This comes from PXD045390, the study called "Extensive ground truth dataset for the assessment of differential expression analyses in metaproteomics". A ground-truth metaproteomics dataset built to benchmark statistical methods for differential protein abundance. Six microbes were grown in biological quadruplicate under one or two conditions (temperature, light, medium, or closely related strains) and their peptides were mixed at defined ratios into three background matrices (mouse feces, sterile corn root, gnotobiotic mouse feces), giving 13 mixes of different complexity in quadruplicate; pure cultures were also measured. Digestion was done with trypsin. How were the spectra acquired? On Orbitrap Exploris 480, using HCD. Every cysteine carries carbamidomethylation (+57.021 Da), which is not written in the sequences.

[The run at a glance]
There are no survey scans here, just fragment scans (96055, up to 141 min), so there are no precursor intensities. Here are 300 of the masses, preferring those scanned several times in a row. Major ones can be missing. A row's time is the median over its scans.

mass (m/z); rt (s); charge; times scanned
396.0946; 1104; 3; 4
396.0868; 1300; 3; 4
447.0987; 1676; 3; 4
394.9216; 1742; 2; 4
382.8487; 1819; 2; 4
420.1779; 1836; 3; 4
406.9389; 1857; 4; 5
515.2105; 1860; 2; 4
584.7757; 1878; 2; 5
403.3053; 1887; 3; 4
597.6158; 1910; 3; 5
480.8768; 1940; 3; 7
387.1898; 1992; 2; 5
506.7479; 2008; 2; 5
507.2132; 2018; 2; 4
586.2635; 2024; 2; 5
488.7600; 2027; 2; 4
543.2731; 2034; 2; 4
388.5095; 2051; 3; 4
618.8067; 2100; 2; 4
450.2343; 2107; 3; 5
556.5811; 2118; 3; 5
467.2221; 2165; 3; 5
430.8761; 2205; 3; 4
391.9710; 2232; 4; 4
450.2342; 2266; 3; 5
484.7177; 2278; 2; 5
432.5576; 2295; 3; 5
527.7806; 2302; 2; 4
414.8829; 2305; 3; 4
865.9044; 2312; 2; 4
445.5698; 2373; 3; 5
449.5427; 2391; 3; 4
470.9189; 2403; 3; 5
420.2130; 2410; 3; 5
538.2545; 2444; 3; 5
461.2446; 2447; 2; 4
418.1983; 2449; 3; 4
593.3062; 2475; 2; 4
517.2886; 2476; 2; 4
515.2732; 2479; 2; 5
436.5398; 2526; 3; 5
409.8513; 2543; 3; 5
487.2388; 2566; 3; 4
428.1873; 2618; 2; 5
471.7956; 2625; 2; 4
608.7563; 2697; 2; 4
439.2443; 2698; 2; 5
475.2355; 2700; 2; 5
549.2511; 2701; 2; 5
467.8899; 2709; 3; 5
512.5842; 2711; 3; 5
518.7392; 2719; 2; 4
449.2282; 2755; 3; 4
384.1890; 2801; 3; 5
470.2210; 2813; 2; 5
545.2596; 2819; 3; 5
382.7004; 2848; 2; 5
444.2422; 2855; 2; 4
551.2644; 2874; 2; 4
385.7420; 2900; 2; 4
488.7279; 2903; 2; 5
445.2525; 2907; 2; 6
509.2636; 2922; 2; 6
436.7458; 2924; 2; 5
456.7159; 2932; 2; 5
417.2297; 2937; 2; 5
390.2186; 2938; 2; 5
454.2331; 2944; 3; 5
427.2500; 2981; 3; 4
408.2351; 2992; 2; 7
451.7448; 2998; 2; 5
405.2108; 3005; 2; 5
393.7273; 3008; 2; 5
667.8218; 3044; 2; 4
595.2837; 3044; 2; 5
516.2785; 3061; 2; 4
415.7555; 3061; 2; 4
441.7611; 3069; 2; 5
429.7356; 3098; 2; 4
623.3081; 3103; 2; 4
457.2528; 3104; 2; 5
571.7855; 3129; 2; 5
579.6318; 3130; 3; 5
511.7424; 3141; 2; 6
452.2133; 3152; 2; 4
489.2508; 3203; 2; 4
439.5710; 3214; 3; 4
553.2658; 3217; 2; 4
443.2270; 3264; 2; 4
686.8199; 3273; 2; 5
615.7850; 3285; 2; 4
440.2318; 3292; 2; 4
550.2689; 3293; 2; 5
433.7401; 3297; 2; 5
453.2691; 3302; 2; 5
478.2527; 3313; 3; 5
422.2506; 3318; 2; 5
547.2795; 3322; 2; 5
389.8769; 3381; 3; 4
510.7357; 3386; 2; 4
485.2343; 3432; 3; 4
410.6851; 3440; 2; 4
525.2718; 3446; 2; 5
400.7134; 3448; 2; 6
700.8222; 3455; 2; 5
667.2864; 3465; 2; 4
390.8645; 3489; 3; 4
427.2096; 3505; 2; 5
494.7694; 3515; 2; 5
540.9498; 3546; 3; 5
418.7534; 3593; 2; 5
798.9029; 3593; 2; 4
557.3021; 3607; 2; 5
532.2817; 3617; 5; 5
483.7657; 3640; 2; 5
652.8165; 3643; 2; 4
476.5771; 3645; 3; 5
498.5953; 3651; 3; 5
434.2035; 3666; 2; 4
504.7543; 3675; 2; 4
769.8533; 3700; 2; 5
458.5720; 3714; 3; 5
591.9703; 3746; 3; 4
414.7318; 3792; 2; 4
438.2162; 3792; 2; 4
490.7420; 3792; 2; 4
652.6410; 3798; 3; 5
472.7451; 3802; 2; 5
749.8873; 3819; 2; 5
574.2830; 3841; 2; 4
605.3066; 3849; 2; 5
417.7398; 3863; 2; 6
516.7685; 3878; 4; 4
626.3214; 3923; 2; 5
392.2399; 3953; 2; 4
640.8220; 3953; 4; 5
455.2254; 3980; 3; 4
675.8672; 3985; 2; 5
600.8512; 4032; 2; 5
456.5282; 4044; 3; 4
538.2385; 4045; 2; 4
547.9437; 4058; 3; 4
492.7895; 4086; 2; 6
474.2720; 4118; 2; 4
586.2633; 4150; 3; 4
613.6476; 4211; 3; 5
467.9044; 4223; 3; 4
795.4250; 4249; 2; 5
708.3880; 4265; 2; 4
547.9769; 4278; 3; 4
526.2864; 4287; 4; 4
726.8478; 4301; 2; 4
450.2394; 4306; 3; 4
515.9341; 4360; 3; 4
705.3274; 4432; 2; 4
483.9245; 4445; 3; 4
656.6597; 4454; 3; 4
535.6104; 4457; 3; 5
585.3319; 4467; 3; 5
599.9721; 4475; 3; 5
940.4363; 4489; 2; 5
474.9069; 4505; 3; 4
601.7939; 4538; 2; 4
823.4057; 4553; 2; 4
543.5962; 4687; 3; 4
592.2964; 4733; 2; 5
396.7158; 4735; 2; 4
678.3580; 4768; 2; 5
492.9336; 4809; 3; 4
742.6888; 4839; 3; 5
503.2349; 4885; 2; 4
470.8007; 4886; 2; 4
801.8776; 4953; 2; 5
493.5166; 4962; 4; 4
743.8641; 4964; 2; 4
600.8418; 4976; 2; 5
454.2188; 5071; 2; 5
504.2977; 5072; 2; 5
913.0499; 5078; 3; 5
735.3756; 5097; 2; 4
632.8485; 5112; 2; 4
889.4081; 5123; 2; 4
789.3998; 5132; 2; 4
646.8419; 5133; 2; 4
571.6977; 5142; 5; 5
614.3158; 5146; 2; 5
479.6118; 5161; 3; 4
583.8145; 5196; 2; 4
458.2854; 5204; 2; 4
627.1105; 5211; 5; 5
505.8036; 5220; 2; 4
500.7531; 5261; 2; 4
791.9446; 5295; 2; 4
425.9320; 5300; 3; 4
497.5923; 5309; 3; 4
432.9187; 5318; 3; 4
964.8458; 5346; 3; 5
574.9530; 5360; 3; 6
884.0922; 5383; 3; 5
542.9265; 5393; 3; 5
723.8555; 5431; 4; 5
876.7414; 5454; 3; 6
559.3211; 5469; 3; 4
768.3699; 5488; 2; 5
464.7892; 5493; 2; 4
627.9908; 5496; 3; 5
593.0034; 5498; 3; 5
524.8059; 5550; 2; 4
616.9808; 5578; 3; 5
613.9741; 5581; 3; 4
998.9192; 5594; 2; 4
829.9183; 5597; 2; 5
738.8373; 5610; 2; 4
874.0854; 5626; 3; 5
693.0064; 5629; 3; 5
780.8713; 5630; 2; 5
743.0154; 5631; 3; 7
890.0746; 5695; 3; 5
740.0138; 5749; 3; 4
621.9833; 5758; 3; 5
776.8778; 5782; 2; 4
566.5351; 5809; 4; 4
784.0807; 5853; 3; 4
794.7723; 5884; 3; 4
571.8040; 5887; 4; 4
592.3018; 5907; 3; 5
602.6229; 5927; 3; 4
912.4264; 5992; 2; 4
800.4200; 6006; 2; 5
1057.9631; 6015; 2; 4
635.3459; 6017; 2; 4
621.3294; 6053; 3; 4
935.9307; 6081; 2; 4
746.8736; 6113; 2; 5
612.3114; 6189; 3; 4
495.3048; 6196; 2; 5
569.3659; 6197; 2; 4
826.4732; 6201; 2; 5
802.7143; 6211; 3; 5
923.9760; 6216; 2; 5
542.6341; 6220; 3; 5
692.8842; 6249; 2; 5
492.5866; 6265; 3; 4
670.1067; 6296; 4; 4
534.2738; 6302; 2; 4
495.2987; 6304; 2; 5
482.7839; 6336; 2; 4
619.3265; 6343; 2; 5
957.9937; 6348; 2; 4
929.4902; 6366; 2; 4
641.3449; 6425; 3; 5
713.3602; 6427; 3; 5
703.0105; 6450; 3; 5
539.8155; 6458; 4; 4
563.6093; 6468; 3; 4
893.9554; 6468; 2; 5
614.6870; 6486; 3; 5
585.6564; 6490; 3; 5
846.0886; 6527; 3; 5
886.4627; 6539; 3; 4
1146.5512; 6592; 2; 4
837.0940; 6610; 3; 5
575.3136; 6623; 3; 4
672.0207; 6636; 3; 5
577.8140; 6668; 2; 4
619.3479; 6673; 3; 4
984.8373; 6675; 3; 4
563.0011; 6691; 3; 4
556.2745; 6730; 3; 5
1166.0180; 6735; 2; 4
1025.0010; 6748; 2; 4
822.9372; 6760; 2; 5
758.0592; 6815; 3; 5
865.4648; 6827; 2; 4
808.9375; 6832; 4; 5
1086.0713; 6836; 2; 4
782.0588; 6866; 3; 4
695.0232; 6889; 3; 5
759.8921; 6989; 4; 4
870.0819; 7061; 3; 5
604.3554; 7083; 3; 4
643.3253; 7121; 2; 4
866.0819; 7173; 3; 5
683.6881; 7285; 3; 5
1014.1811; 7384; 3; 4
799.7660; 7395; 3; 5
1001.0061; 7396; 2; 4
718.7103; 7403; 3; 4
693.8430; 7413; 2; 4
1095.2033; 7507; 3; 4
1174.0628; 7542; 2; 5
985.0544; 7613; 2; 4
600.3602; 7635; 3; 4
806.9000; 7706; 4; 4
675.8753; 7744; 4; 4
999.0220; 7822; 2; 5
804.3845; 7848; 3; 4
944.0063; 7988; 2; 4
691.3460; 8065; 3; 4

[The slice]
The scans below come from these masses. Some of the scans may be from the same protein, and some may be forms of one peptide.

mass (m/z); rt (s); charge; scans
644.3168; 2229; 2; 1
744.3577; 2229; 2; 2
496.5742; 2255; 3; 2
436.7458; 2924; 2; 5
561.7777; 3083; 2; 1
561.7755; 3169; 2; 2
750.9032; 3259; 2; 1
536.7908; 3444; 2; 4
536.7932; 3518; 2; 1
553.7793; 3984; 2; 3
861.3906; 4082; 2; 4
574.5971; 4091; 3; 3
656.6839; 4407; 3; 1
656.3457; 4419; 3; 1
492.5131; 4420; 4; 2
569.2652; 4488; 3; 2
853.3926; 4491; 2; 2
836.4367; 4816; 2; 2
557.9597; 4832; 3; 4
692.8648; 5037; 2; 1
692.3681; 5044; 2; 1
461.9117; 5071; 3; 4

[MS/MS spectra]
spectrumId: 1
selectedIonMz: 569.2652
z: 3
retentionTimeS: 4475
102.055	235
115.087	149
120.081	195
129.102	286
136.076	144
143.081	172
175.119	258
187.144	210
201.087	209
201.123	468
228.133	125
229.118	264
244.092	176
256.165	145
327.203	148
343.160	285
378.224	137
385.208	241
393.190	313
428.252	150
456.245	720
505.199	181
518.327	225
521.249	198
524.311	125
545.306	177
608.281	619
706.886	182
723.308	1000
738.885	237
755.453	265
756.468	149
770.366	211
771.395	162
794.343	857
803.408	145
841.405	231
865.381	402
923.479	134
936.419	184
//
Proposed sequence: GGINEVAEAAADSQSMR
Confidence: confident, 99%
Other candidates: -
Labelled peaks:
m/z 175.12: y1
m/z 393.19: y3
m/z 521.25: y4
m/z 608.28: y5
m/z 723.31: y6
m/z 794.34: y7
m/z 865.38: y8
m/z 936.42: y9
m/z 228.13: b3
m/z 770.37: b8
m/z 841.41: b9
m/z 115.09: AA-CO internal
m/z 143.08: AA internal
m/z 201.09: AE internal
m/z 201.12: EV-CO internal
m/z 229.12: EV internal
m/z 244.09: NE internal
m/z 343.16: NEV internal
m/z 456.25: INEV internal
m/z 102.06: immonium E

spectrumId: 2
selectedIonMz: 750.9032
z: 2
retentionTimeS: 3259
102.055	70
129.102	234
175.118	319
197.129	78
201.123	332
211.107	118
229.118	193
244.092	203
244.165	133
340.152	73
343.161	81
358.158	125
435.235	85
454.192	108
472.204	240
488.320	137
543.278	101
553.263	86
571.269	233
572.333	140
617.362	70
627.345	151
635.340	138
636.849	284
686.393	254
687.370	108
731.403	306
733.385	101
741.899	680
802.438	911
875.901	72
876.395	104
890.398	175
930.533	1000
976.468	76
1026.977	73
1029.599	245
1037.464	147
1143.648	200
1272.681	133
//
Proposed sequence: EVENVKANESLLR
Confidence: confident, 99%
Other candidates: -
Labelled peaks:
m/z 175.12: y1
m/z 488.32: y4
m/z 617.36: y5
m/z 731.40: y6
m/z 802.44: y7
m/z 930.53: y8
m/z 1029.60: y9
m/z 1143.65: y10
m/z 572.33: y10 2+
m/z 1272.68: y11
m/z 636.85: y11 2+
m/z 686.39: y12 2+
m/z 229.12: b2
m/z 358.16: b3
m/z 472.20: b4
m/z 571.27: b5
m/z 211.11: b2-H2O
m/z 340.15: b3-H2O
m/z 454.19: b4-H2O
m/z 553.26: b5-H2O
m/z 102.06: a1
m/z 201.12: a2
m/z 543.28: a5
m/z 741.90: prec-H2O 2+
m/z 244.09: EN internal
m/z 343.16: VEN internal

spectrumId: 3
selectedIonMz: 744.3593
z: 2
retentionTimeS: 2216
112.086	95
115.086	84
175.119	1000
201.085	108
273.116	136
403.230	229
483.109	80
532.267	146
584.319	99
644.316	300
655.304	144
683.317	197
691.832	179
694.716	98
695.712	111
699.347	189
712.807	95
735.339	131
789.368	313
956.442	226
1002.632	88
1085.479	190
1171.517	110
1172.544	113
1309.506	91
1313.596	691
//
Proposed sequence: AEVQRDQEELDR
Confidence: confident, 99%
Other candidates: -
Labelled peaks:
m/z 175.12: y1
m/z 403.23: y3
m/z 532.27: y4
m/z 789.37: y6
m/z 644.32: y10 2+
m/z 201.09: b2
m/z 584.32: b5
m/z 699.35: b6
m/z 956.44: b8
m/z 1085.48: b9
m/z 1313.60: b11
m/z 273.12: y2-NH3
m/z 1171.52: y9-NH3
m/z 735.34: prec-H2O 2+
m/z 112.09: immonium R-NH3

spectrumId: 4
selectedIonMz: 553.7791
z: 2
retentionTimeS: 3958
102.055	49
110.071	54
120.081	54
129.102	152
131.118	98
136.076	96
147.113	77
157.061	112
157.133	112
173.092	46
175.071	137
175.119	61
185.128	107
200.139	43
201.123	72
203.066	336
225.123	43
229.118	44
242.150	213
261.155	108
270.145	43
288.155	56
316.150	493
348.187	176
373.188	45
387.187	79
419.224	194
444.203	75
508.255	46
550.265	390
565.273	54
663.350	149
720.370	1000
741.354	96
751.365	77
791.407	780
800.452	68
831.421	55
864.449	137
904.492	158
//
Proposed sequence: SDLAGIMASNK
Confidence: confident, 99%
Other candidates: -
Labelled peaks:
m/z 147.11: y1
m/z 261.16: y2
m/z 348.19: y3
m/z 419.22: y4
m/z 550.27: y5
m/z 663.35: y6
m/z 720.37: y7
m/z 791.41: y8
m/z 904.49: y9
m/z 203.07: b2
m/z 316.15: b3
m/z 387.19: b4
m/z 129.10: y1-H2O
m/z 741.35: b8-H2O
m/z 175.07: a2
m/z 288.16: a3
m/z 157.13: LA-CO internal
m/z 185.13: LA internal
m/z 201.12: DL-CO internal
m/z 229.12: DL internal
m/z 242.15: LAG internal
m/z 373.19: AGIM internal

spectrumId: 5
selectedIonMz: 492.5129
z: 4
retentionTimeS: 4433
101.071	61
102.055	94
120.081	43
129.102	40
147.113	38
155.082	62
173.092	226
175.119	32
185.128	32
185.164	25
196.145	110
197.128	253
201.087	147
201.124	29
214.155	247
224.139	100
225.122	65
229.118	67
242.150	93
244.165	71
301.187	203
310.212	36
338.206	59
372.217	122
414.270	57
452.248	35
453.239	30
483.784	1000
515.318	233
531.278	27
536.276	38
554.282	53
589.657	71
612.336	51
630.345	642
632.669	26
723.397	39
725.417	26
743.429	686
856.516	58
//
Proposed sequence: AEVQRDQEELDRLLPR
Confidence: tentative, 60%
Other candidates: -
Labelled peaks:
m/z 175.12: y1
m/z 589.66: y14 3+
m/z 632.67: y15 3+
m/z 201.09: b2
m/z 173.09: a2
m/z 101.07: immonium Q
m/z 102.06: immonium E
Probable co-eluting peptide: QLLDTLGPK (2+, m/z 492.79): y1 147.11, b2 242.15, y2 244.17, y3 301.19, y4 414.27, y5 515.32, y6 630.35, y7 743.43, y8 856.52

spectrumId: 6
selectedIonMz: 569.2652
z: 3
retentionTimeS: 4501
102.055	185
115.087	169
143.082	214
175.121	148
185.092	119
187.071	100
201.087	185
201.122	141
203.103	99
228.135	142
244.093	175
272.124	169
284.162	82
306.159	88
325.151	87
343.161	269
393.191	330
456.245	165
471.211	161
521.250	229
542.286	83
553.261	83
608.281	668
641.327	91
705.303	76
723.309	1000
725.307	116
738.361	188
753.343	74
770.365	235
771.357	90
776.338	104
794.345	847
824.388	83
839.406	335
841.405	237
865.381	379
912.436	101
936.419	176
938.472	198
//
The same precursor as scan 1 and at about the same time. Recurring here: scan 1's y1, y3, y4, y5, y6, y7, y8 and y9.
Proposed sequence: GGINEVAEAAADSQSMR
Confidence: confident, 99%
Other candidates: -
Labelled peaks:
m/z 175.12: y1
m/z 306.16: y2
m/z 393.19: y3
m/z 521.25: y4
m/z 608.28: y5
m/z 723.31: y6
m/z 794.35: y7
m/z 865.38: y8
m/z 936.42: y9
m/z 228.14: b3
m/z 641.33: b7
m/z 770.37: b8
m/z 841.41: b9
m/z 912.44: b10
m/z 705.30: y6-H2O
m/z 776.34: y7-H2O
m/z 325.15: b4-NH3
m/z 553.26: b6-NH3
m/z 753.34: b8-NH3
m/z 115.09: AA-CO internal
m/z 143.08: AA internal
m/z 187.07: AD internal
m/z 201.09: AE internal
m/z 244.09: NE internal
m/z 272.12: AEA internal
m/z 343.16: NEV internal
m/z 456.25: INEV internal
m/z 102.06: immonium E

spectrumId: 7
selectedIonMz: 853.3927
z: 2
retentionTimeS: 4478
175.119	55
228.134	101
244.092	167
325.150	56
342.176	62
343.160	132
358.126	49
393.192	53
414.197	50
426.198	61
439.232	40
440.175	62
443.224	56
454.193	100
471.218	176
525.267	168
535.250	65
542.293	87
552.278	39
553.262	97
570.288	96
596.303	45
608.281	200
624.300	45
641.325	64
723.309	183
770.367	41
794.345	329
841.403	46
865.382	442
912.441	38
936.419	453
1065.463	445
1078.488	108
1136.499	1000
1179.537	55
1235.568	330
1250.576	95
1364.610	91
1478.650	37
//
The same neutral mass as scan 1, at another charge and at about the same time. Shared peaks include that scan's b9, y1, y3, y5, y6, y7, y8 and y9.
Proposed sequence: GGINEVAEAAADSQSMR
Confidence: confident, 99%
Other candidates: -
Labelled peaks:
m/z 175.12: y1
m/z 393.19: y3
m/z 608.28: y5
m/z 723.31: y6
m/z 794.35: y7
m/z 865.38: y8
m/z 936.42: y9
m/z 1065.46: y10
m/z 1136.50: y11
m/z 1235.57: y12
m/z 1364.61: y13
m/z 1478.65: y14
m/z 228.13: b3
m/z 342.18: b4
m/z 471.22: b5
m/z 570.29: b6
m/z 641.33: b7
m/z 770.37: b8
m/z 841.40: b9
m/z 912.44: b10
m/z 325.15: b4-NH3
m/z 454.19: b5-NH3
m/z 552.28: b6-H2O
m/z 553.26: b6-NH3
m/z 624.30: b7-NH3
m/z 443.22: a5
m/z 542.29: a6
m/z 244.09: NE internal
m/z 343.16: NEV internal
m/z 414.20: GINE internal

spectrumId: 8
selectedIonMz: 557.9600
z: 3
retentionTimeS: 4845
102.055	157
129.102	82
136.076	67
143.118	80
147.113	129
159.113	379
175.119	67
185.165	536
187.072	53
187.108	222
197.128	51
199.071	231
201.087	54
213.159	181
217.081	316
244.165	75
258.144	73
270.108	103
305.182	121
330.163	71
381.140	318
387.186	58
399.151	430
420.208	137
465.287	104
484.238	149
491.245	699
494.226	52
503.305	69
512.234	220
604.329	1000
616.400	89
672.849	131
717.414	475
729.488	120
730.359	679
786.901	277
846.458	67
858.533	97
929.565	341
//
Proposed sequence: VLDQEIRDAEQSLR
Confidence: fairly confident, 90%
Other candidates: -
Labelled peaks:
m/z 175.12: y1
m/z 672.85: y11 2+
m/z 730.36: y12 2+
m/z 786.90: y13 2+
m/z 213.16: b2
m/z 185.17: a2
m/z 102.06: immonium E

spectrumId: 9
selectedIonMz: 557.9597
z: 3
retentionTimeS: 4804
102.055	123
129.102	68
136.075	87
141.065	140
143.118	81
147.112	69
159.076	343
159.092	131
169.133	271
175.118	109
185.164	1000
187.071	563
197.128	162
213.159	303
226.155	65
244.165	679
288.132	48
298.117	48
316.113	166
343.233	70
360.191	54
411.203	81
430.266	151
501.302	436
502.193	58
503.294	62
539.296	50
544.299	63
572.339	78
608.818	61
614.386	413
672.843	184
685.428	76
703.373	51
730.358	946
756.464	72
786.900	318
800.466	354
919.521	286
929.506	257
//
The same precursor as scan 8. The peaks in common include that scan's b2, y1, y11 2+, y12 2+ and y13 2+.
Proposed sequence: VLDQEIRDAEQSLR
Confidence: confident, 99%
Other candidates: -
Labelled peaks:
m/z 175.12: y1
m/z 503.29: y4
m/z 703.37: y6
m/z 544.30: y9 2+
m/z 608.82: y10 2+
m/z 672.84: y11 2+
m/z 730.36: y12 2+
m/z 786.90: y13 2+
m/z 213.16: b2
m/z 185.16: a2
m/z 102.06: immonium E
Probable co-eluting peptide: GEEWLASVPK (2+, m/z 558.29): y1 147.11, b2 187.07, y2 244.17, b3 316.11, y3 343.23, y4 430.27, y5 501.30, b4 502.19, y6 614.39, y7 800.47, y8 929.51

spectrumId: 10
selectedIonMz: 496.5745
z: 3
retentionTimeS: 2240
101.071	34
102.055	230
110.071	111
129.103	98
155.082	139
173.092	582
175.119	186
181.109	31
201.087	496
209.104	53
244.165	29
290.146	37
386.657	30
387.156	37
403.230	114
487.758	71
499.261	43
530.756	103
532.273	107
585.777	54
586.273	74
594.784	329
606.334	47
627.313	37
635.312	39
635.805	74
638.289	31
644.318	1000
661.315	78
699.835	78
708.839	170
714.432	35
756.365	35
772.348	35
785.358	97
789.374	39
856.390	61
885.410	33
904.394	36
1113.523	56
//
Same neutral mass as scan 3, at another charge and at about the same time. Recurring here: scan 3's b2, y1, y3, y4, y6 and y10 2+.
Proposed sequence: AEVQRDQEELDR
Confidence: confident, 99%
Other candidates: -
Labelled peaks:
m/z 175.12: y1
m/z 290.15: y2
m/z 403.23: y3
m/z 532.27: y4
m/z 661.32: y5
m/z 789.37: y6
m/z 904.39: y7
m/z 530.76: y8 2+
m/z 594.78: y9 2+
m/z 644.32: y10 2+
m/z 708.84: y11 2+
m/z 201.09: b2
m/z 772.35: y6-NH3
m/z 585.78: y9-H2O 2+
m/z 586.27: y9-NH3 2+
m/z 635.31: y10-H2O 2+
m/z 635.81: y10-NH3 2+
m/z 699.84: y11-H2O 2+
m/z 173.09: a2
m/z 499.26: VQRD internal
m/z 101.07: immonium Q
m/z 102.06: immonium E

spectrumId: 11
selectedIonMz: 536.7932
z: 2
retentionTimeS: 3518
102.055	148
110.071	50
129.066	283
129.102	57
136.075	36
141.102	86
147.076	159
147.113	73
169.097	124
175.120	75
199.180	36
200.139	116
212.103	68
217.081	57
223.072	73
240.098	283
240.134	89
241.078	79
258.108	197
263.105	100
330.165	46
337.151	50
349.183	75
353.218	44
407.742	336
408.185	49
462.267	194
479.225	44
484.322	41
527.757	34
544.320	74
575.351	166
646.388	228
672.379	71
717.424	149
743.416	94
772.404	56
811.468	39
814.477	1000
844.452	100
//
Proposed sequence: TDLAQGLAQR
Confidence: fairly confident, 90%
Other candidates: -
Labelled peaks:
m/z 175.12: y1
m/z 544.32: y5
m/z 672.38: y6
m/z 743.42: y7
m/z 217.08: b2
m/z 330.17: b3
Probable co-eluting peptide: EQPAAILSSR (2+, m/z 536.29): b2 258.11, y3 349.18, y4 462.27, y5 575.35, y6 646.39, y7 717.42, y8 814.48

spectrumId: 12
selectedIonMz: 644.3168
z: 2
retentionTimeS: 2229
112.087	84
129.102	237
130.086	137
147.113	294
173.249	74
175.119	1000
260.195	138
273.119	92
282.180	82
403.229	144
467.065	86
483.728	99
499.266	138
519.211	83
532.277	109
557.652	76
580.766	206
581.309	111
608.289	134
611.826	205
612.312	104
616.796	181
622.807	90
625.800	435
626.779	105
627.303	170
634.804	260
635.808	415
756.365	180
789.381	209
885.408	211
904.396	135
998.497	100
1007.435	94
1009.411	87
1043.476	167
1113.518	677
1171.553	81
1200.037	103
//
Relative to scan 10, the neutral mass is about 200.08 Da lighter. The peaks in common include scan 10's y1, y3, y4, y6 and y7.
Proposed sequence: VQRDQEELDR
Confidence: confident, 99%
Other candidates: -
Labelled peaks:
m/z 175.12: y1
m/z 403.23: y3
m/z 532.28: y4
m/z 789.38: y6
m/z 904.40: y7
m/z 499.27: b4
m/z 756.37: b6
m/z 885.41: b7
m/z 998.50: b8
m/z 1113.52: b9
m/z 273.12: y2-NH3
m/z 1043.48: y8-NH3
m/z 1171.55: y9-NH3
m/z 635.81: prec-NH3 2+
m/z 112.09: immonium R-NH3

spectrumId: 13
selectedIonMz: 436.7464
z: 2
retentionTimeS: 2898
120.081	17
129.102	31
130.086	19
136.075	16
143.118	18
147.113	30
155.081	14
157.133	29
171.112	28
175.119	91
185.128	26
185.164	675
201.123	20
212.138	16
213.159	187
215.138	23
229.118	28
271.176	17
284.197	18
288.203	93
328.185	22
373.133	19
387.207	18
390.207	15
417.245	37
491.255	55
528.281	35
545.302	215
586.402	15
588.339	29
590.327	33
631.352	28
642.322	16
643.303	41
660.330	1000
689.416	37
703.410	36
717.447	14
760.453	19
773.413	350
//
Relative to scan 9, this peptide measures about 799.38 Da lighter. The peaks in common include scan 9's b2 and y1. Moved by the same mass, divided by the ion's charge: scan 9's y13 2+ to 387.21 (y6 2+ here).
Proposed sequence: VLDQEIR
Confidence: fairly confident, 95%
Other candidates: -
Labelled peaks:
m/z 175.12: y1
m/z 288.20: y2
m/z 417.25: y3
m/z 545.30: y4
m/z 660.33: y5
m/z 773.41: y6
m/z 387.21: y6 2+
m/z 213.16: b2
m/z 328.19: b3
m/z 271.18: y2-NH3
m/z 528.28: y4-NH3
m/z 642.32: y5-H2O
m/z 643.30: y5-NH3
m/z 185.16: a2
m/z 201.12: LD-CO internal
m/z 229.12: LD internal
m/z 373.13: DQE internal

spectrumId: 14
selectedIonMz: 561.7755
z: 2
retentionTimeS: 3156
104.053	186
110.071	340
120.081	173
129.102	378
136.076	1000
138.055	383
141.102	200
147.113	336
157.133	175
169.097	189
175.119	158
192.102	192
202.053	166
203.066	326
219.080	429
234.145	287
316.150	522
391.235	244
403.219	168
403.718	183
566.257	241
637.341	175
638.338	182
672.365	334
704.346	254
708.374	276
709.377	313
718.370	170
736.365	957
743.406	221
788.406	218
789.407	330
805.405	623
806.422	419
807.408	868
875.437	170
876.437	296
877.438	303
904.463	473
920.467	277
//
Against scan 4, this peptide measures about 15.99 Da heavier. The peaks in common include scan 4's b2, b3 and y1. Moved by the same mass: scan 4's y5 to 566.26, y7 to 736.37, y8 to 807.41.
Proposed sequence: SDLAGIM[Oxidation]ASNK
Confidence: confident, 99%
Other candidates: -
Labelled peaks:
m/z 147.11: y1
m/z 566.26: y5
m/z 736.37: y7
m/z 807.41: y8
m/z 203.07: b2
m/z 316.15: b3
m/z 129.10: y1-H2O
m/z 672.37: y7-CH4SO
m/z 743.41: y8-CH4SO
m/z 104.05: immonium M

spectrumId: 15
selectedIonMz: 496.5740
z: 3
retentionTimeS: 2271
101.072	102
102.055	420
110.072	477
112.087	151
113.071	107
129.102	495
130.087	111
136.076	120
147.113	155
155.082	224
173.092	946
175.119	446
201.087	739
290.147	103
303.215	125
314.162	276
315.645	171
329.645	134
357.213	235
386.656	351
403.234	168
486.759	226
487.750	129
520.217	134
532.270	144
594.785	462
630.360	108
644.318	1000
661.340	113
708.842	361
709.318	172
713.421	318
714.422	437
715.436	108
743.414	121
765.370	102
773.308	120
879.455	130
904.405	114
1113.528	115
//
The same precursor as scan 10. Shared peaks include scan 10's y1, y2, y3, y4, y7, y9 2+, y10 2+ and y11 2+.
Proposed sequence: AEVQRDQEELDR
Confidence: confident, 99%
Other candidates: -
Labelled peaks:
m/z 175.12: y1
m/z 290.15: y2
m/z 403.23: y3
m/z 532.27: y4
m/z 904.41: y7
m/z 594.79: y9 2+
m/z 644.32: y10 2+
m/z 708.84: y11 2+
m/z 201.09: b2
m/z 173.09: a2
m/z 101.07: immonium Q
m/z 102.06: immonium E
m/z 112.09: immonium R-NH3

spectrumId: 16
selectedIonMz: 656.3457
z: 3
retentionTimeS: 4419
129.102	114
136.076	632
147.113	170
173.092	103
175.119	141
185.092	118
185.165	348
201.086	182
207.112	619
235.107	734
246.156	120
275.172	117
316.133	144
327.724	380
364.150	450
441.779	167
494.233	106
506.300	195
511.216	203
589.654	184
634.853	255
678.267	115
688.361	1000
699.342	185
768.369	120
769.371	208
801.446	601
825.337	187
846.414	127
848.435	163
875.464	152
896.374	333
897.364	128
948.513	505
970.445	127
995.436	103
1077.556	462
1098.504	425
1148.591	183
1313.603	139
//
Against scan 3, this peptide measures about 479.31 Da heavier. Recurring here: that scan's b2, b6, b11 and y1.
Proposed sequence: AEVQRDQEELDRLLPR
Confidence: confident, 99%
Other candidates: -
Labelled peaks:
m/z 175.12: y1
m/z 327.72: y5 2+
m/z 441.78: y7 2+
m/z 506.30: y8 2+
m/z 634.85: y10 2+
m/z 589.65: y14 3+
m/z 201.09: b2
m/z 699.34: b6
m/z 1313.60: b11
m/z 848.44: b14 2+
m/z 875.46: y14-NH3 2+
m/z 173.09: a2

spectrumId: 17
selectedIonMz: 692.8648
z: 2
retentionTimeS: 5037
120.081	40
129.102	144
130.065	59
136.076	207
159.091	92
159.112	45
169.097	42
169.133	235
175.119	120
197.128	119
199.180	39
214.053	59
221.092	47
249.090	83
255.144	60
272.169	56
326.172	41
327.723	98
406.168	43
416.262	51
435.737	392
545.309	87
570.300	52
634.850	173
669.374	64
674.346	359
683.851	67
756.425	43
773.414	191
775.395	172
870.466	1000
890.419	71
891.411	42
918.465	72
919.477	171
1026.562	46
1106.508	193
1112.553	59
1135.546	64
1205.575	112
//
Proposed sequence: DQEELDRLLPR picked at isotope +1
Confidence: leaning, 75%
Other candidates: -
Labelled peaks:
m/z 175.12: y1
m/z 272.17: y2
m/z 327.72: y5 2+
m/z 634.85: y10 2+
m/z 1112.55: b9
m/z 255.14: y2-NH3
m/z 683.85: prec-NH3 2+

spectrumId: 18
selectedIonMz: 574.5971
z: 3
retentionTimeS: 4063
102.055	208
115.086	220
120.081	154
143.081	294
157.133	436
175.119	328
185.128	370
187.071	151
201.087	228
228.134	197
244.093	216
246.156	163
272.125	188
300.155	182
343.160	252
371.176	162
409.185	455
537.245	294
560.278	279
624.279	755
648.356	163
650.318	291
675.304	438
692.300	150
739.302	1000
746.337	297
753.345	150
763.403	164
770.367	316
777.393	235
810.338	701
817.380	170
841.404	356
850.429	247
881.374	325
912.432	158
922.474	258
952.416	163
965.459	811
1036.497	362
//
Compared with scan 1, this peptide measures about 16.00 Da heavier. The peaks in common include that scan's b3, b8, b9 and y1. Shifted by that mass: that scan's y3 to 409.19, y4 to 537.25, y5 to 624.28, y6 to 739.30, y7 to 810.34.
Proposed sequence: GGINEVAEAAADSQSM[Oxidation]R
Confidence: confident, 99%
Other candidates: -
Labelled peaks:
m/z 175.12: y1
m/z 409.19: y3
m/z 537.25: y4
m/z 624.28: y5
m/z 739.30: y6
m/z 810.34: y7
m/z 881.37: y8
m/z 952.42: y9
m/z 228.13: b3
m/z 770.37: b8
m/z 841.40: b9
m/z 912.43: b10
m/z 560.28: y5-CH4SO
m/z 675.30: y6-CH4SO
m/z 746.34: y7-CH4SO
m/z 817.38: y8-CH4SO
m/z 753.35: b8-NH3
m/z 965.46: b11-H2O
m/z 115.09: AA-CO internal
m/z 143.08: AA internal
m/z 187.07: AD internal
m/z 201.09: AE internal
m/z 244.09: NE internal
m/z 272.13: AEA internal
m/z 343.16: NEV internal
m/z 102.06: immonium E
Probable co-eluting peptide: LADSLETCLK (2+, m/z 575.29): b2 185.13, b3 300.16, y5 650.32, y6 763.40, y7 850.43, y9 1036.50

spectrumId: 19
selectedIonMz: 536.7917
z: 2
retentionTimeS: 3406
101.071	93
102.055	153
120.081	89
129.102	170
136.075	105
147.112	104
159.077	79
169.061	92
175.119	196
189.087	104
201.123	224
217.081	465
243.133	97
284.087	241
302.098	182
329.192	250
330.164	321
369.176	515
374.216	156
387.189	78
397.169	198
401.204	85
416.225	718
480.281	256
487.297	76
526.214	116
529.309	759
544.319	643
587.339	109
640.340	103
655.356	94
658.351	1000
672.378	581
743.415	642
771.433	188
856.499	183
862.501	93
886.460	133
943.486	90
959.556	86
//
Same precursor as scan 11, but 2 min earlier. Shared peaks include scan 11's b2, b3, y1, y5, y6 and y7.
Proposed sequence: TDLAQGLAQR
Confidence: confident, 99%
Other candidates: -
Labelled peaks:
m/z 175.12: y1
m/z 374.22: y3
m/z 487.30: y4
m/z 544.32: y5
m/z 672.38: y6
m/z 743.42: y7
m/z 856.50: y8
m/z 217.08: b2
m/z 330.16: b3
m/z 401.20: b4
m/z 655.36: y6-NH3
m/z 189.09: a2
m/z 101.07: immonium Q
Probable co-eluting peptide: EGDIEISGPR (2+, m/z 536.77): b3 302.10, y3 329.19, y4 416.23, y5 529.31, y6 658.35, y7 771.43, y8 886.46, y9 943.49

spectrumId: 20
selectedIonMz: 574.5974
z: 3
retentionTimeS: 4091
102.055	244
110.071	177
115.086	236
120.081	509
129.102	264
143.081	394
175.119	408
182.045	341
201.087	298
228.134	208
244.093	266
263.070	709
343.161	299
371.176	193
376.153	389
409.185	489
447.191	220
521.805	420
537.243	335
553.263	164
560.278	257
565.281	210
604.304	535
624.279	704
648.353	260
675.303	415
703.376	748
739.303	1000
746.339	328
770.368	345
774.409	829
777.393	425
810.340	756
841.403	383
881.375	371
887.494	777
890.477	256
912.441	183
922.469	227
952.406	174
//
Same precursor as scan 18 and at about the same time. Shared peaks include scan 18's y1, y3, y4, y5, y6, y7, y8 and y9.
Proposed sequence: GGINEVAEAAADSQSM[Oxidation]R
Confidence: confident, 99%
Other candidates: -
Labelled peaks:
m/z 175.12: y1
m/z 409.19: y3
m/z 537.24: y4
m/z 624.28: y5
m/z 739.30: y6
m/z 810.34: y7
m/z 881.38: y8
m/z 952.41: y9
m/z 228.13: b3
m/z 770.37: b8
m/z 841.40: b9
m/z 912.44: b10
m/z 560.28: y5-CH4SO
m/z 675.30: y6-CH4SO
m/z 746.34: y7-CH4SO
m/z 553.26: b6-NH3
m/z 343.16: NEV internal
m/z 102.06: immonium E
Probable co-eluting peptide: DM[Oxidation]LAVSDNLR (2+, m/z 575.28): b2 263.07, b3 376.15, b4 447.19, y5 604.30, y6 703.38, y7 774.41, y8 887.49

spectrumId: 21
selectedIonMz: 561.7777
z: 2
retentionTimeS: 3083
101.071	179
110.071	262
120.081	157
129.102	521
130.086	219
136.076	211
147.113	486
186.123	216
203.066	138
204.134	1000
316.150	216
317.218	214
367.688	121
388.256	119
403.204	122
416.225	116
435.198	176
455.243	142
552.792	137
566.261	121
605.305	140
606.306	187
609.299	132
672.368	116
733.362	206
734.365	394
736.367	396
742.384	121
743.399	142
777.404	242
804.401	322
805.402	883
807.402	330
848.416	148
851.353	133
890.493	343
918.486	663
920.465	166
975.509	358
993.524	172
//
The same precursor as scan 14. Recurring here: that scan's b2, b3, y1, y5, y7 and y8.
Proposed sequence: SDLAGIM[Oxidation]ASNK
Confidence: confident, 99%
Other candidates: -
Labelled peaks:
m/z 147.11: y1
m/z 566.26: y5
m/z 736.37: y7
m/z 807.40: y8
m/z 203.07: b2
m/z 316.15: b3
m/z 129.10: y1-H2O
m/z 130.09: y1-NH3
m/z 672.37: y7-CH4SO
Probable co-eluting peptide: RYDGLQALGK (2+, m/z 560.81): y2 204.13, y3 317.22, y4 388.26, b3 435.20, b5 605.31, b6 733.36, b7 804.40

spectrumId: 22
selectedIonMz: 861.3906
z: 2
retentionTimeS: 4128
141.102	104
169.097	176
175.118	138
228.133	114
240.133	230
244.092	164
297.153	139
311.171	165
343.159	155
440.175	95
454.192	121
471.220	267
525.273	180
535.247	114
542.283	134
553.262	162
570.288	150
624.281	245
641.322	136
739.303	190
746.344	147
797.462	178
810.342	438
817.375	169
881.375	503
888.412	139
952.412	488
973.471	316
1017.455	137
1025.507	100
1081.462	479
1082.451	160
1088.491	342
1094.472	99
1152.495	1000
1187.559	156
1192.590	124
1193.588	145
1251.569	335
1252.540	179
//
Same neutral mass as scan 18, at another charge. Shared peaks include scan 18's b3, y1, y5, y6, y7, y8 and y9.
Proposed sequence: GGINEVAEAAADSQSM[Oxidation]R
Confidence: confident, 99%
Other candidates: -
Labelled peaks:
m/z 175.12: y1
m/z 624.28: y5
m/z 739.30: y6
m/z 810.34: y7
m/z 881.38: y8
m/z 952.41: y9
m/z 1081.46: y10
m/z 1152.50: y11
m/z 1251.57: y12
m/z 228.13: b3
m/z 471.22: b5
m/z 570.29: b6
m/z 641.32: b7
m/z 746.34: y7-CH4SO
m/z 817.38: y8-CH4SO
m/z 888.41: y9-CH4SO
m/z 1017.46: y10-CH4SO
m/z 1088.49: y11-CH4SO
m/z 1187.56: y12-CH4SO
m/z 454.19: b5-NH3
m/z 553.26: b6-NH3
m/z 244.09: NE internal
m/z 343.16: NEV internal

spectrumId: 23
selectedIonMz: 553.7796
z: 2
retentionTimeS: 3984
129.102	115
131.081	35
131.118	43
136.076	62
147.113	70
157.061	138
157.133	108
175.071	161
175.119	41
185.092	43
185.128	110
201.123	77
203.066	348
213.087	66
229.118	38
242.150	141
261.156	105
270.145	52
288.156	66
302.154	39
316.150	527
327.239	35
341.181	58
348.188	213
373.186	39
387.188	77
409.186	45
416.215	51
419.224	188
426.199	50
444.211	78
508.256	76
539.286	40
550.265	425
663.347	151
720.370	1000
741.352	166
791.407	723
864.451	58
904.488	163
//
Same precursor as scan 4 and at about the same time. Shared peaks include that scan's y2, y3, y4, y5, y6, y7, y8 and y9.
Proposed sequence: SDLAGIMASNK
Confidence: confident, 99%
Other candidates: -
Labelled peaks:
m/z 147.11: y1
m/z 261.16: y2
m/z 348.19: y3
m/z 419.22: y4
m/z 550.27: y5
m/z 663.35: y6
m/z 720.37: y7
m/z 791.41: y8
m/z 904.49: y9
m/z 203.07: b2
m/z 316.15: b3
m/z 387.19: b4
m/z 444.21: b5
m/z 129.10: y1-H2O
m/z 426.20: b5-H2O
m/z 539.29: b6-H2O
m/z 741.35: b8-H2O
m/z 175.07: a2
m/z 288.16: a3
m/z 416.22: a5
m/z 157.13: LA-CO internal
m/z 185.13: LA internal
m/z 201.12: DL-CO internal
m/z 229.12: DL internal
m/z 242.15: LAG internal
m/z 302.15: GIM internal

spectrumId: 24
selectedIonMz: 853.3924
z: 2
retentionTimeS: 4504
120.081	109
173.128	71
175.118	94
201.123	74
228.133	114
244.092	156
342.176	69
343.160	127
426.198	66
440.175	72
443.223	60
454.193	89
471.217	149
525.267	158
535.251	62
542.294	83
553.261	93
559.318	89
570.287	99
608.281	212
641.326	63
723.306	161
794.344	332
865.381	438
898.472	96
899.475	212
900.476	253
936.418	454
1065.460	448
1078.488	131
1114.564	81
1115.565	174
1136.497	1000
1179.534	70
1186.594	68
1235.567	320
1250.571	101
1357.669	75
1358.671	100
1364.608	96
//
Same precursor as scan 7 and at about the same time. The peaks in common include scan 7's y6, y7, y8, y9, y10, y11, y12 and y13.
Proposed sequence: GGINEVAEAAADSQSMR
Confidence: confident, 99%
Other candidates: -
Labelled peaks:
m/z 175.12: y1
m/z 608.28: y5
m/z 723.31: y6
m/z 794.34: y7
m/z 865.38: y8
m/z 936.42: y9
m/z 1065.46: y10
m/z 1136.50: y11
m/z 1235.57: y12
m/z 1364.61: y13
m/z 228.13: b3
m/z 342.18: b4
m/z 471.22: b5
m/z 570.29: b6
m/z 641.33: b7
m/z 454.19: b5-NH3
m/z 553.26: b6-NH3
m/z 443.22: a5
m/z 542.29: a6
m/z 244.09: NE internal
m/z 343.16: NEV internal

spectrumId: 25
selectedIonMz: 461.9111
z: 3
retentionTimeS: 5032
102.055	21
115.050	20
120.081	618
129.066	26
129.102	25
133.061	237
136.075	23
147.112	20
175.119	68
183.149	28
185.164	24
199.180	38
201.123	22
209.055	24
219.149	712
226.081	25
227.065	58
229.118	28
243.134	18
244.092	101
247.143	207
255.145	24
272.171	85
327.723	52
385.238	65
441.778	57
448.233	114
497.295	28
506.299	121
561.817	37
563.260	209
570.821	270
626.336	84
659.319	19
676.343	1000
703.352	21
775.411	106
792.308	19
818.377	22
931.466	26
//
Compared with scan 16, the neutral mass is about 583.30 Da lighter. Shared peaks include scan 16's y1, y5 2+, y7 2+ and y8 2+.
Proposed sequence: DQEELDRLLPR
Confidence: confident, 99%
Other candidates: -
Labelled peaks:
m/z 175.12: y1
m/z 272.17: y2
m/z 327.72: y5 2+
m/z 385.24: y6 2+
m/z 441.78: y7 2+
m/z 506.30: y8 2+
m/z 570.82: y9 2+
m/z 244.09: b2
m/z 255.15: y2-NH3
m/z 497.30: y8-H2O 2+
m/z 561.82: y9-H2O 2+
m/z 626.34: y10-NH3 2+
m/z 226.08: b2-H2O
m/z 227.07: b2-NH3
m/z 102.06: immonium E
Probable co-eluting peptide: FVLDCLR (2+, m/z 461.74): b2 247.14, y3 448.23, y4 563.26, y5 676.34, y6 775.41

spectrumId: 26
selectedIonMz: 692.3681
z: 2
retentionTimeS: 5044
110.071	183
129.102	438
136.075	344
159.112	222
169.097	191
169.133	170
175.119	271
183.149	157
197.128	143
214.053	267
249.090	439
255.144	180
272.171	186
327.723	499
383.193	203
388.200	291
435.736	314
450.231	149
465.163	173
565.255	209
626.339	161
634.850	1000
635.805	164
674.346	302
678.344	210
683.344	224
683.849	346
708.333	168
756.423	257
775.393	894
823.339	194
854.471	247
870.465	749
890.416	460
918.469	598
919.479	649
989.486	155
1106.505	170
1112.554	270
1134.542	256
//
Same neutral mass as scan 25, at another charge and at about the same time. Shared peaks include scan 25's y1, y2 and y5 2+.
Proposed sequence: DQEELDRLLPR
Confidence: fairly confident, 90%
Other candidates: -
Labelled peaks:
m/z 175.12: y1
m/z 272.17: y2
m/z 327.72: y5 2+
m/z 634.85: y10 2+
m/z 1112.55: b9
m/z 255.14: y2-NH3
m/z 626.34: y10-NH3 2+
m/z 683.85: prec-NH3 2+
Probable co-eluting peptide: TM[Oxidation]TDPLGDM[Oxidation]LTR (2+, m/z 691.81): b2 249.09, b4 465.16, y6 708.33, y8 918.47, y10 1134.54

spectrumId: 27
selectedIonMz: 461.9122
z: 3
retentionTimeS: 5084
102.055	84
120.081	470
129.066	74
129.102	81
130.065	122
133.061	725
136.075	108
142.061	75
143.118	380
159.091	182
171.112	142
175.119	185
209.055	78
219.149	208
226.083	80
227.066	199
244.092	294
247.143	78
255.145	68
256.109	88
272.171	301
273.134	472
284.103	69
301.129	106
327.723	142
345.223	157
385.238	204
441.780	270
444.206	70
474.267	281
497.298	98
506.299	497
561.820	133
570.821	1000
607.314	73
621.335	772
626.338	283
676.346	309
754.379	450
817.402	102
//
Same precursor as scan 25. Shared peaks include scan 25's b2, y1, y2, y5 2+, y6 2+, y7 2+, y8 2+ and y9 2+.
Proposed sequence: DQEELDRLLPR
Confidence: confident, 99%
Other candidates: -
Labelled peaks:
m/z 175.12: y1
m/z 272.17: y2
m/z 327.72: y5 2+
m/z 385.24: y6 2+
m/z 441.78: y7 2+
m/z 506.30: y8 2+
m/z 570.82: y9 2+
m/z 244.09: b2
m/z 255.15: y2-NH3
m/z 497.30: y8-H2O 2+
m/z 561.82: y9-H2O 2+
m/z 626.34: y10-NH3 2+
m/z 226.08: b2-H2O
m/z 227.07: b2-NH3
m/z 102.06: immonium E

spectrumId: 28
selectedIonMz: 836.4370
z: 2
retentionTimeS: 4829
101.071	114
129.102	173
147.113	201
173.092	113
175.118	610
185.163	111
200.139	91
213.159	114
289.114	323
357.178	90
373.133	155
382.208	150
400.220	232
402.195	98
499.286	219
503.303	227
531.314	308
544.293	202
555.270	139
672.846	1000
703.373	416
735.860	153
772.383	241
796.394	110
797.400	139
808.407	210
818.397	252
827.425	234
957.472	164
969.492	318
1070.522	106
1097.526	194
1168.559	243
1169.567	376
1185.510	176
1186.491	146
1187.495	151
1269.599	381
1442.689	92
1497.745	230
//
Same neutral mass as scan 8, at another charge and at about the same time. The peaks in common include scan 8's b2, y1 and y11 2+.
Proposed sequence: VLDQEIRDAEQSLR
Confidence: confident, 99%
Other candidates: -
Labelled peaks:
m/z 175.12: y1
m/z 703.37: y6
m/z 818.40: y7
m/z 544.29: y9 2+
m/z 672.85: y11 2+
m/z 213.16: b2
m/z 969.49: b8
m/z 1169.57: b10
m/z 1497.75: b13
m/z 957.47: y8-NH3
m/z 1442.69: y12-NH3
m/z 185.16: a2
m/z 827.43: prec-H2O 2+
m/z 357.18: LDQ internal
m/z 373.13: DQE internal
m/z 101.07: immonium Q

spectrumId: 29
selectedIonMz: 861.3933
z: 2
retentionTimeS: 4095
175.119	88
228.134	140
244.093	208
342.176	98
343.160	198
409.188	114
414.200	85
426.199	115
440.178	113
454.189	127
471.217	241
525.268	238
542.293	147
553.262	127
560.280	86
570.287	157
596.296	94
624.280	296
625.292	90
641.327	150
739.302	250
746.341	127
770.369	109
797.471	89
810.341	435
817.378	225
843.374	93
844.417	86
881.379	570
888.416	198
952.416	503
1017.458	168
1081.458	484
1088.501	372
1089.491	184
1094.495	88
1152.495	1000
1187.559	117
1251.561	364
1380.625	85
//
Same neutral mass as scan 20, in a different charge state and at about the same time. The peaks in common include scan 20's b8, y1, y3, y5, y6, y7, y8 and y9.
Proposed sequence: GGINEVAEAAADSQSM[Oxidation]R
Confidence: confident, 99%
Other candidates: -
Labelled peaks:
m/z 175.12: y1
m/z 409.19: y3
m/z 624.28: y5
m/z 739.30: y6
m/z 810.34: y7
m/z 881.38: y8
m/z 952.42: y9
m/z 1081.46: y10
m/z 1152.50: y11
m/z 1251.56: y12
m/z 1380.63: y13
m/z 228.13: b3
m/z 342.18: b4
m/z 471.22: b5
m/z 570.29: b6
m/z 641.33: b7
m/z 770.37: b8
m/z 560.28: y5-CH4SO
m/z 746.34: y7-CH4SO
m/z 817.38: y8-CH4SO
m/z 888.42: y9-CH4SO
m/z 1017.46: y10-CH4SO
m/z 1088.50: y11-CH4SO
m/z 1187.56: y12-CH4SO
m/z 454.19: b5-NH3
m/z 553.26: b6-NH3
m/z 542.29: a6
m/z 244.09: NE internal
m/z 343.16: NEV internal
m/z 414.20: GINE internal

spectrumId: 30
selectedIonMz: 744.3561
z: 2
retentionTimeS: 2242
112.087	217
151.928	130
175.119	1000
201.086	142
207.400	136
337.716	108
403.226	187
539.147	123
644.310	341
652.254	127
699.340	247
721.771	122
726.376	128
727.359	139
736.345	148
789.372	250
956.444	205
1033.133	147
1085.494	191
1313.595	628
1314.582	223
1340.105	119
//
The same neutral mass as scan 15, in a different charge state and at about the same time. Shared peaks include that scan's b2, y1, y3 and y10 2+.
Proposed sequence: AEVQRDQEELDR
Confidence: fairly confident, 90%
Other candidates: -
Labelled peaks:
m/z 175.12: y1
m/z 403.23: y3
m/z 789.37: y6
m/z 644.31: y10 2+
m/z 201.09: b2
m/z 699.34: b6
m/z 956.44: b8
m/z 1085.49: b9
m/z 1313.60: b11
m/z 112.09: immonium R-NH3

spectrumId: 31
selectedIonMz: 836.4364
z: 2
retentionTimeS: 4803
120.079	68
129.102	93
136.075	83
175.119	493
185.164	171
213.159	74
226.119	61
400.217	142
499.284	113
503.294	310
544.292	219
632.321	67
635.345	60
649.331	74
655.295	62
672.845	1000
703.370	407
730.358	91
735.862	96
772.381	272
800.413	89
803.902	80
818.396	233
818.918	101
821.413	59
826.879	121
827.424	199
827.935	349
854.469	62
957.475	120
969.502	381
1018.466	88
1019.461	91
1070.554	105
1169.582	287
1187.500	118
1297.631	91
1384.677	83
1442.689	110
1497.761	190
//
The same neutral mass as scan 8, in a different charge state. Recurring here: that scan's b2, y1, y11 2+ and y12 2+.
Proposed sequence: VLDQEIRDAEQSLR
Confidence: confident, 99%
Other candidates: -
Labelled peaks:
m/z 175.12: y1
m/z 503.29: y4
m/z 703.37: y6
m/z 818.40: y7
m/z 544.29: y9 2+
m/z 672.85: y11 2+
m/z 730.36: y12 2+
m/z 213.16: b2
m/z 854.47: b7
m/z 969.50: b8
m/z 1169.58: b10
m/z 1297.63: b11
m/z 649.33: b11 2+
m/z 1384.68: b12
m/z 1497.76: b13
m/z 957.48: y8-NH3
m/z 1070.55: y9-NH3
m/z 1442.69: y12-NH3
m/z 185.16: a2
m/z 827.42: prec-H2O 2+
m/z 827.94: prec-NH3 2+

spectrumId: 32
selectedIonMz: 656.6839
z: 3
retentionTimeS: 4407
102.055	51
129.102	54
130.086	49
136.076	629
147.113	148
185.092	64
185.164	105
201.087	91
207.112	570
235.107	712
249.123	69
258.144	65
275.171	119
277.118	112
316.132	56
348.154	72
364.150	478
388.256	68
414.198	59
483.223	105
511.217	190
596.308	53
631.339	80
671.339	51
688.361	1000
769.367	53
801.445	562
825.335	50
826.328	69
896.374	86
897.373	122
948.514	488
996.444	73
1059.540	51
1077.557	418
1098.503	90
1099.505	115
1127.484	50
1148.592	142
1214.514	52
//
Proposed sequence: AEVQRDQEELDRLLPR picked at isotope +1
Confidence: doubtful, 30%
Other candidates: -
Labelled peaks:
m/z 948.51: y15 2+
m/z 201.09: b2
m/z 414.20: b7 2+
m/z 102.06: immonium E

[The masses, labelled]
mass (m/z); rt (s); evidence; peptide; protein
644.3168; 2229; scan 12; VQRDQEELDR; PspA family transcriptional regulator-associated protein (Q1M517)
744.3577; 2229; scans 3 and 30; AEVQRDQEELDR; PspA family transcriptional regulator-associated protein (Q1M517)
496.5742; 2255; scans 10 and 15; AEVQRDQEELDR; PspA family transcriptional regulator-associated protein (Q1M517)
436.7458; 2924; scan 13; VLDQEIR; PspA family transcriptional regulator-associated protein (Q1M517)
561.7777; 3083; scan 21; SDLAGIM[Oxidation]ASNK; PspA family transcriptional regulator-associated protein (Q1M517)
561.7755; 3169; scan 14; SDLAGIM[Oxidation]ASNK; PspA family transcriptional regulator-associated protein (Q1M517)
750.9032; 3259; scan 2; EVENVKANESLLR; PspA family transcriptional regulator-associated protein (Q1M517)
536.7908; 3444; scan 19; TDLAQGLAQR; PspA family transcriptional regulator-associated protein (Q1M517)
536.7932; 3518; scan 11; TDLAQGLAQR; PspA family transcriptional regulator-associated protein (Q1M517)
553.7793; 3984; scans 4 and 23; SDLAGIMASNK; PspA family transcriptional regulator-associated protein (Q1M517)
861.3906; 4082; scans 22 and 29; GGINEVAEAAADSQSM[Oxidation]R; PspA family transcriptional regulator-associated protein (Q1M517)
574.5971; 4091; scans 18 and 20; GGINEVAEAAADSQSM[Oxidation]R; PspA family transcriptional regulator-associated protein (Q1M517)
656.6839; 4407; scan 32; AEVQRDQEELDRLLPR picked at isotope +1 (only a guess); PspA family transcriptional regulator-associated protein (Q1M517), if the peptide is right
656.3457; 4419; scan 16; AEVQRDQEELDRLLPR; PspA family transcriptional regulator-associated protein (Q1M517)
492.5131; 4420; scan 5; AEVQRDQEELDRLLPR (uncertain); PspA family transcriptional regulator-associated protein (Q1M517), if the peptide is right
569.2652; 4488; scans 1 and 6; GGINEVAEAAADSQSMR; PspA family transcriptional regulator-associated protein (Q1M517)
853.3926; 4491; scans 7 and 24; GGINEVAEAAADSQSMR; PspA family transcriptional regulator-associated protein (Q1M517)
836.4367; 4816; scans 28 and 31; VLDQEIRDAEQSLR; PspA family transcriptional regulator-associated protein (Q1M517)
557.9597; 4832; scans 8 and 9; VLDQEIRDAEQSLR; PspA family transcriptional regulator-associated protein (Q1M517)
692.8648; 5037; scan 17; DQEELDRLLPR picked at isotope +1 (uncertain); PspA family transcriptional regulator-associated protein (Q1M517), if the peptide is right
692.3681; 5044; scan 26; DQEELDRLLPR; PspA family transcriptional regulator-associated protein (Q1M517)
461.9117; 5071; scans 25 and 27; DQEELDRLLPR; PspA family transcriptional regulator-associated protein (Q1M517)

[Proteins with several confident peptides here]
- Scans 1, 2, 3, 4, 6, 7, 8, 9, 10, 11, 12, 13, 14, 15, 16, 18, 19, 20, 21, 22, 23, 24, 25, 26, 27, 28, 29, 30 and 31: 10 peptides of PspA family transcriptional regulator-associated protein (pRL120086, Q1M517, Rhizobium johnstonii). These scans cover residues 13-43, 47-57, 86-95, 101-116 and 137-149 of its 244 residues. Scans 5, 17 and 32 may belong here too.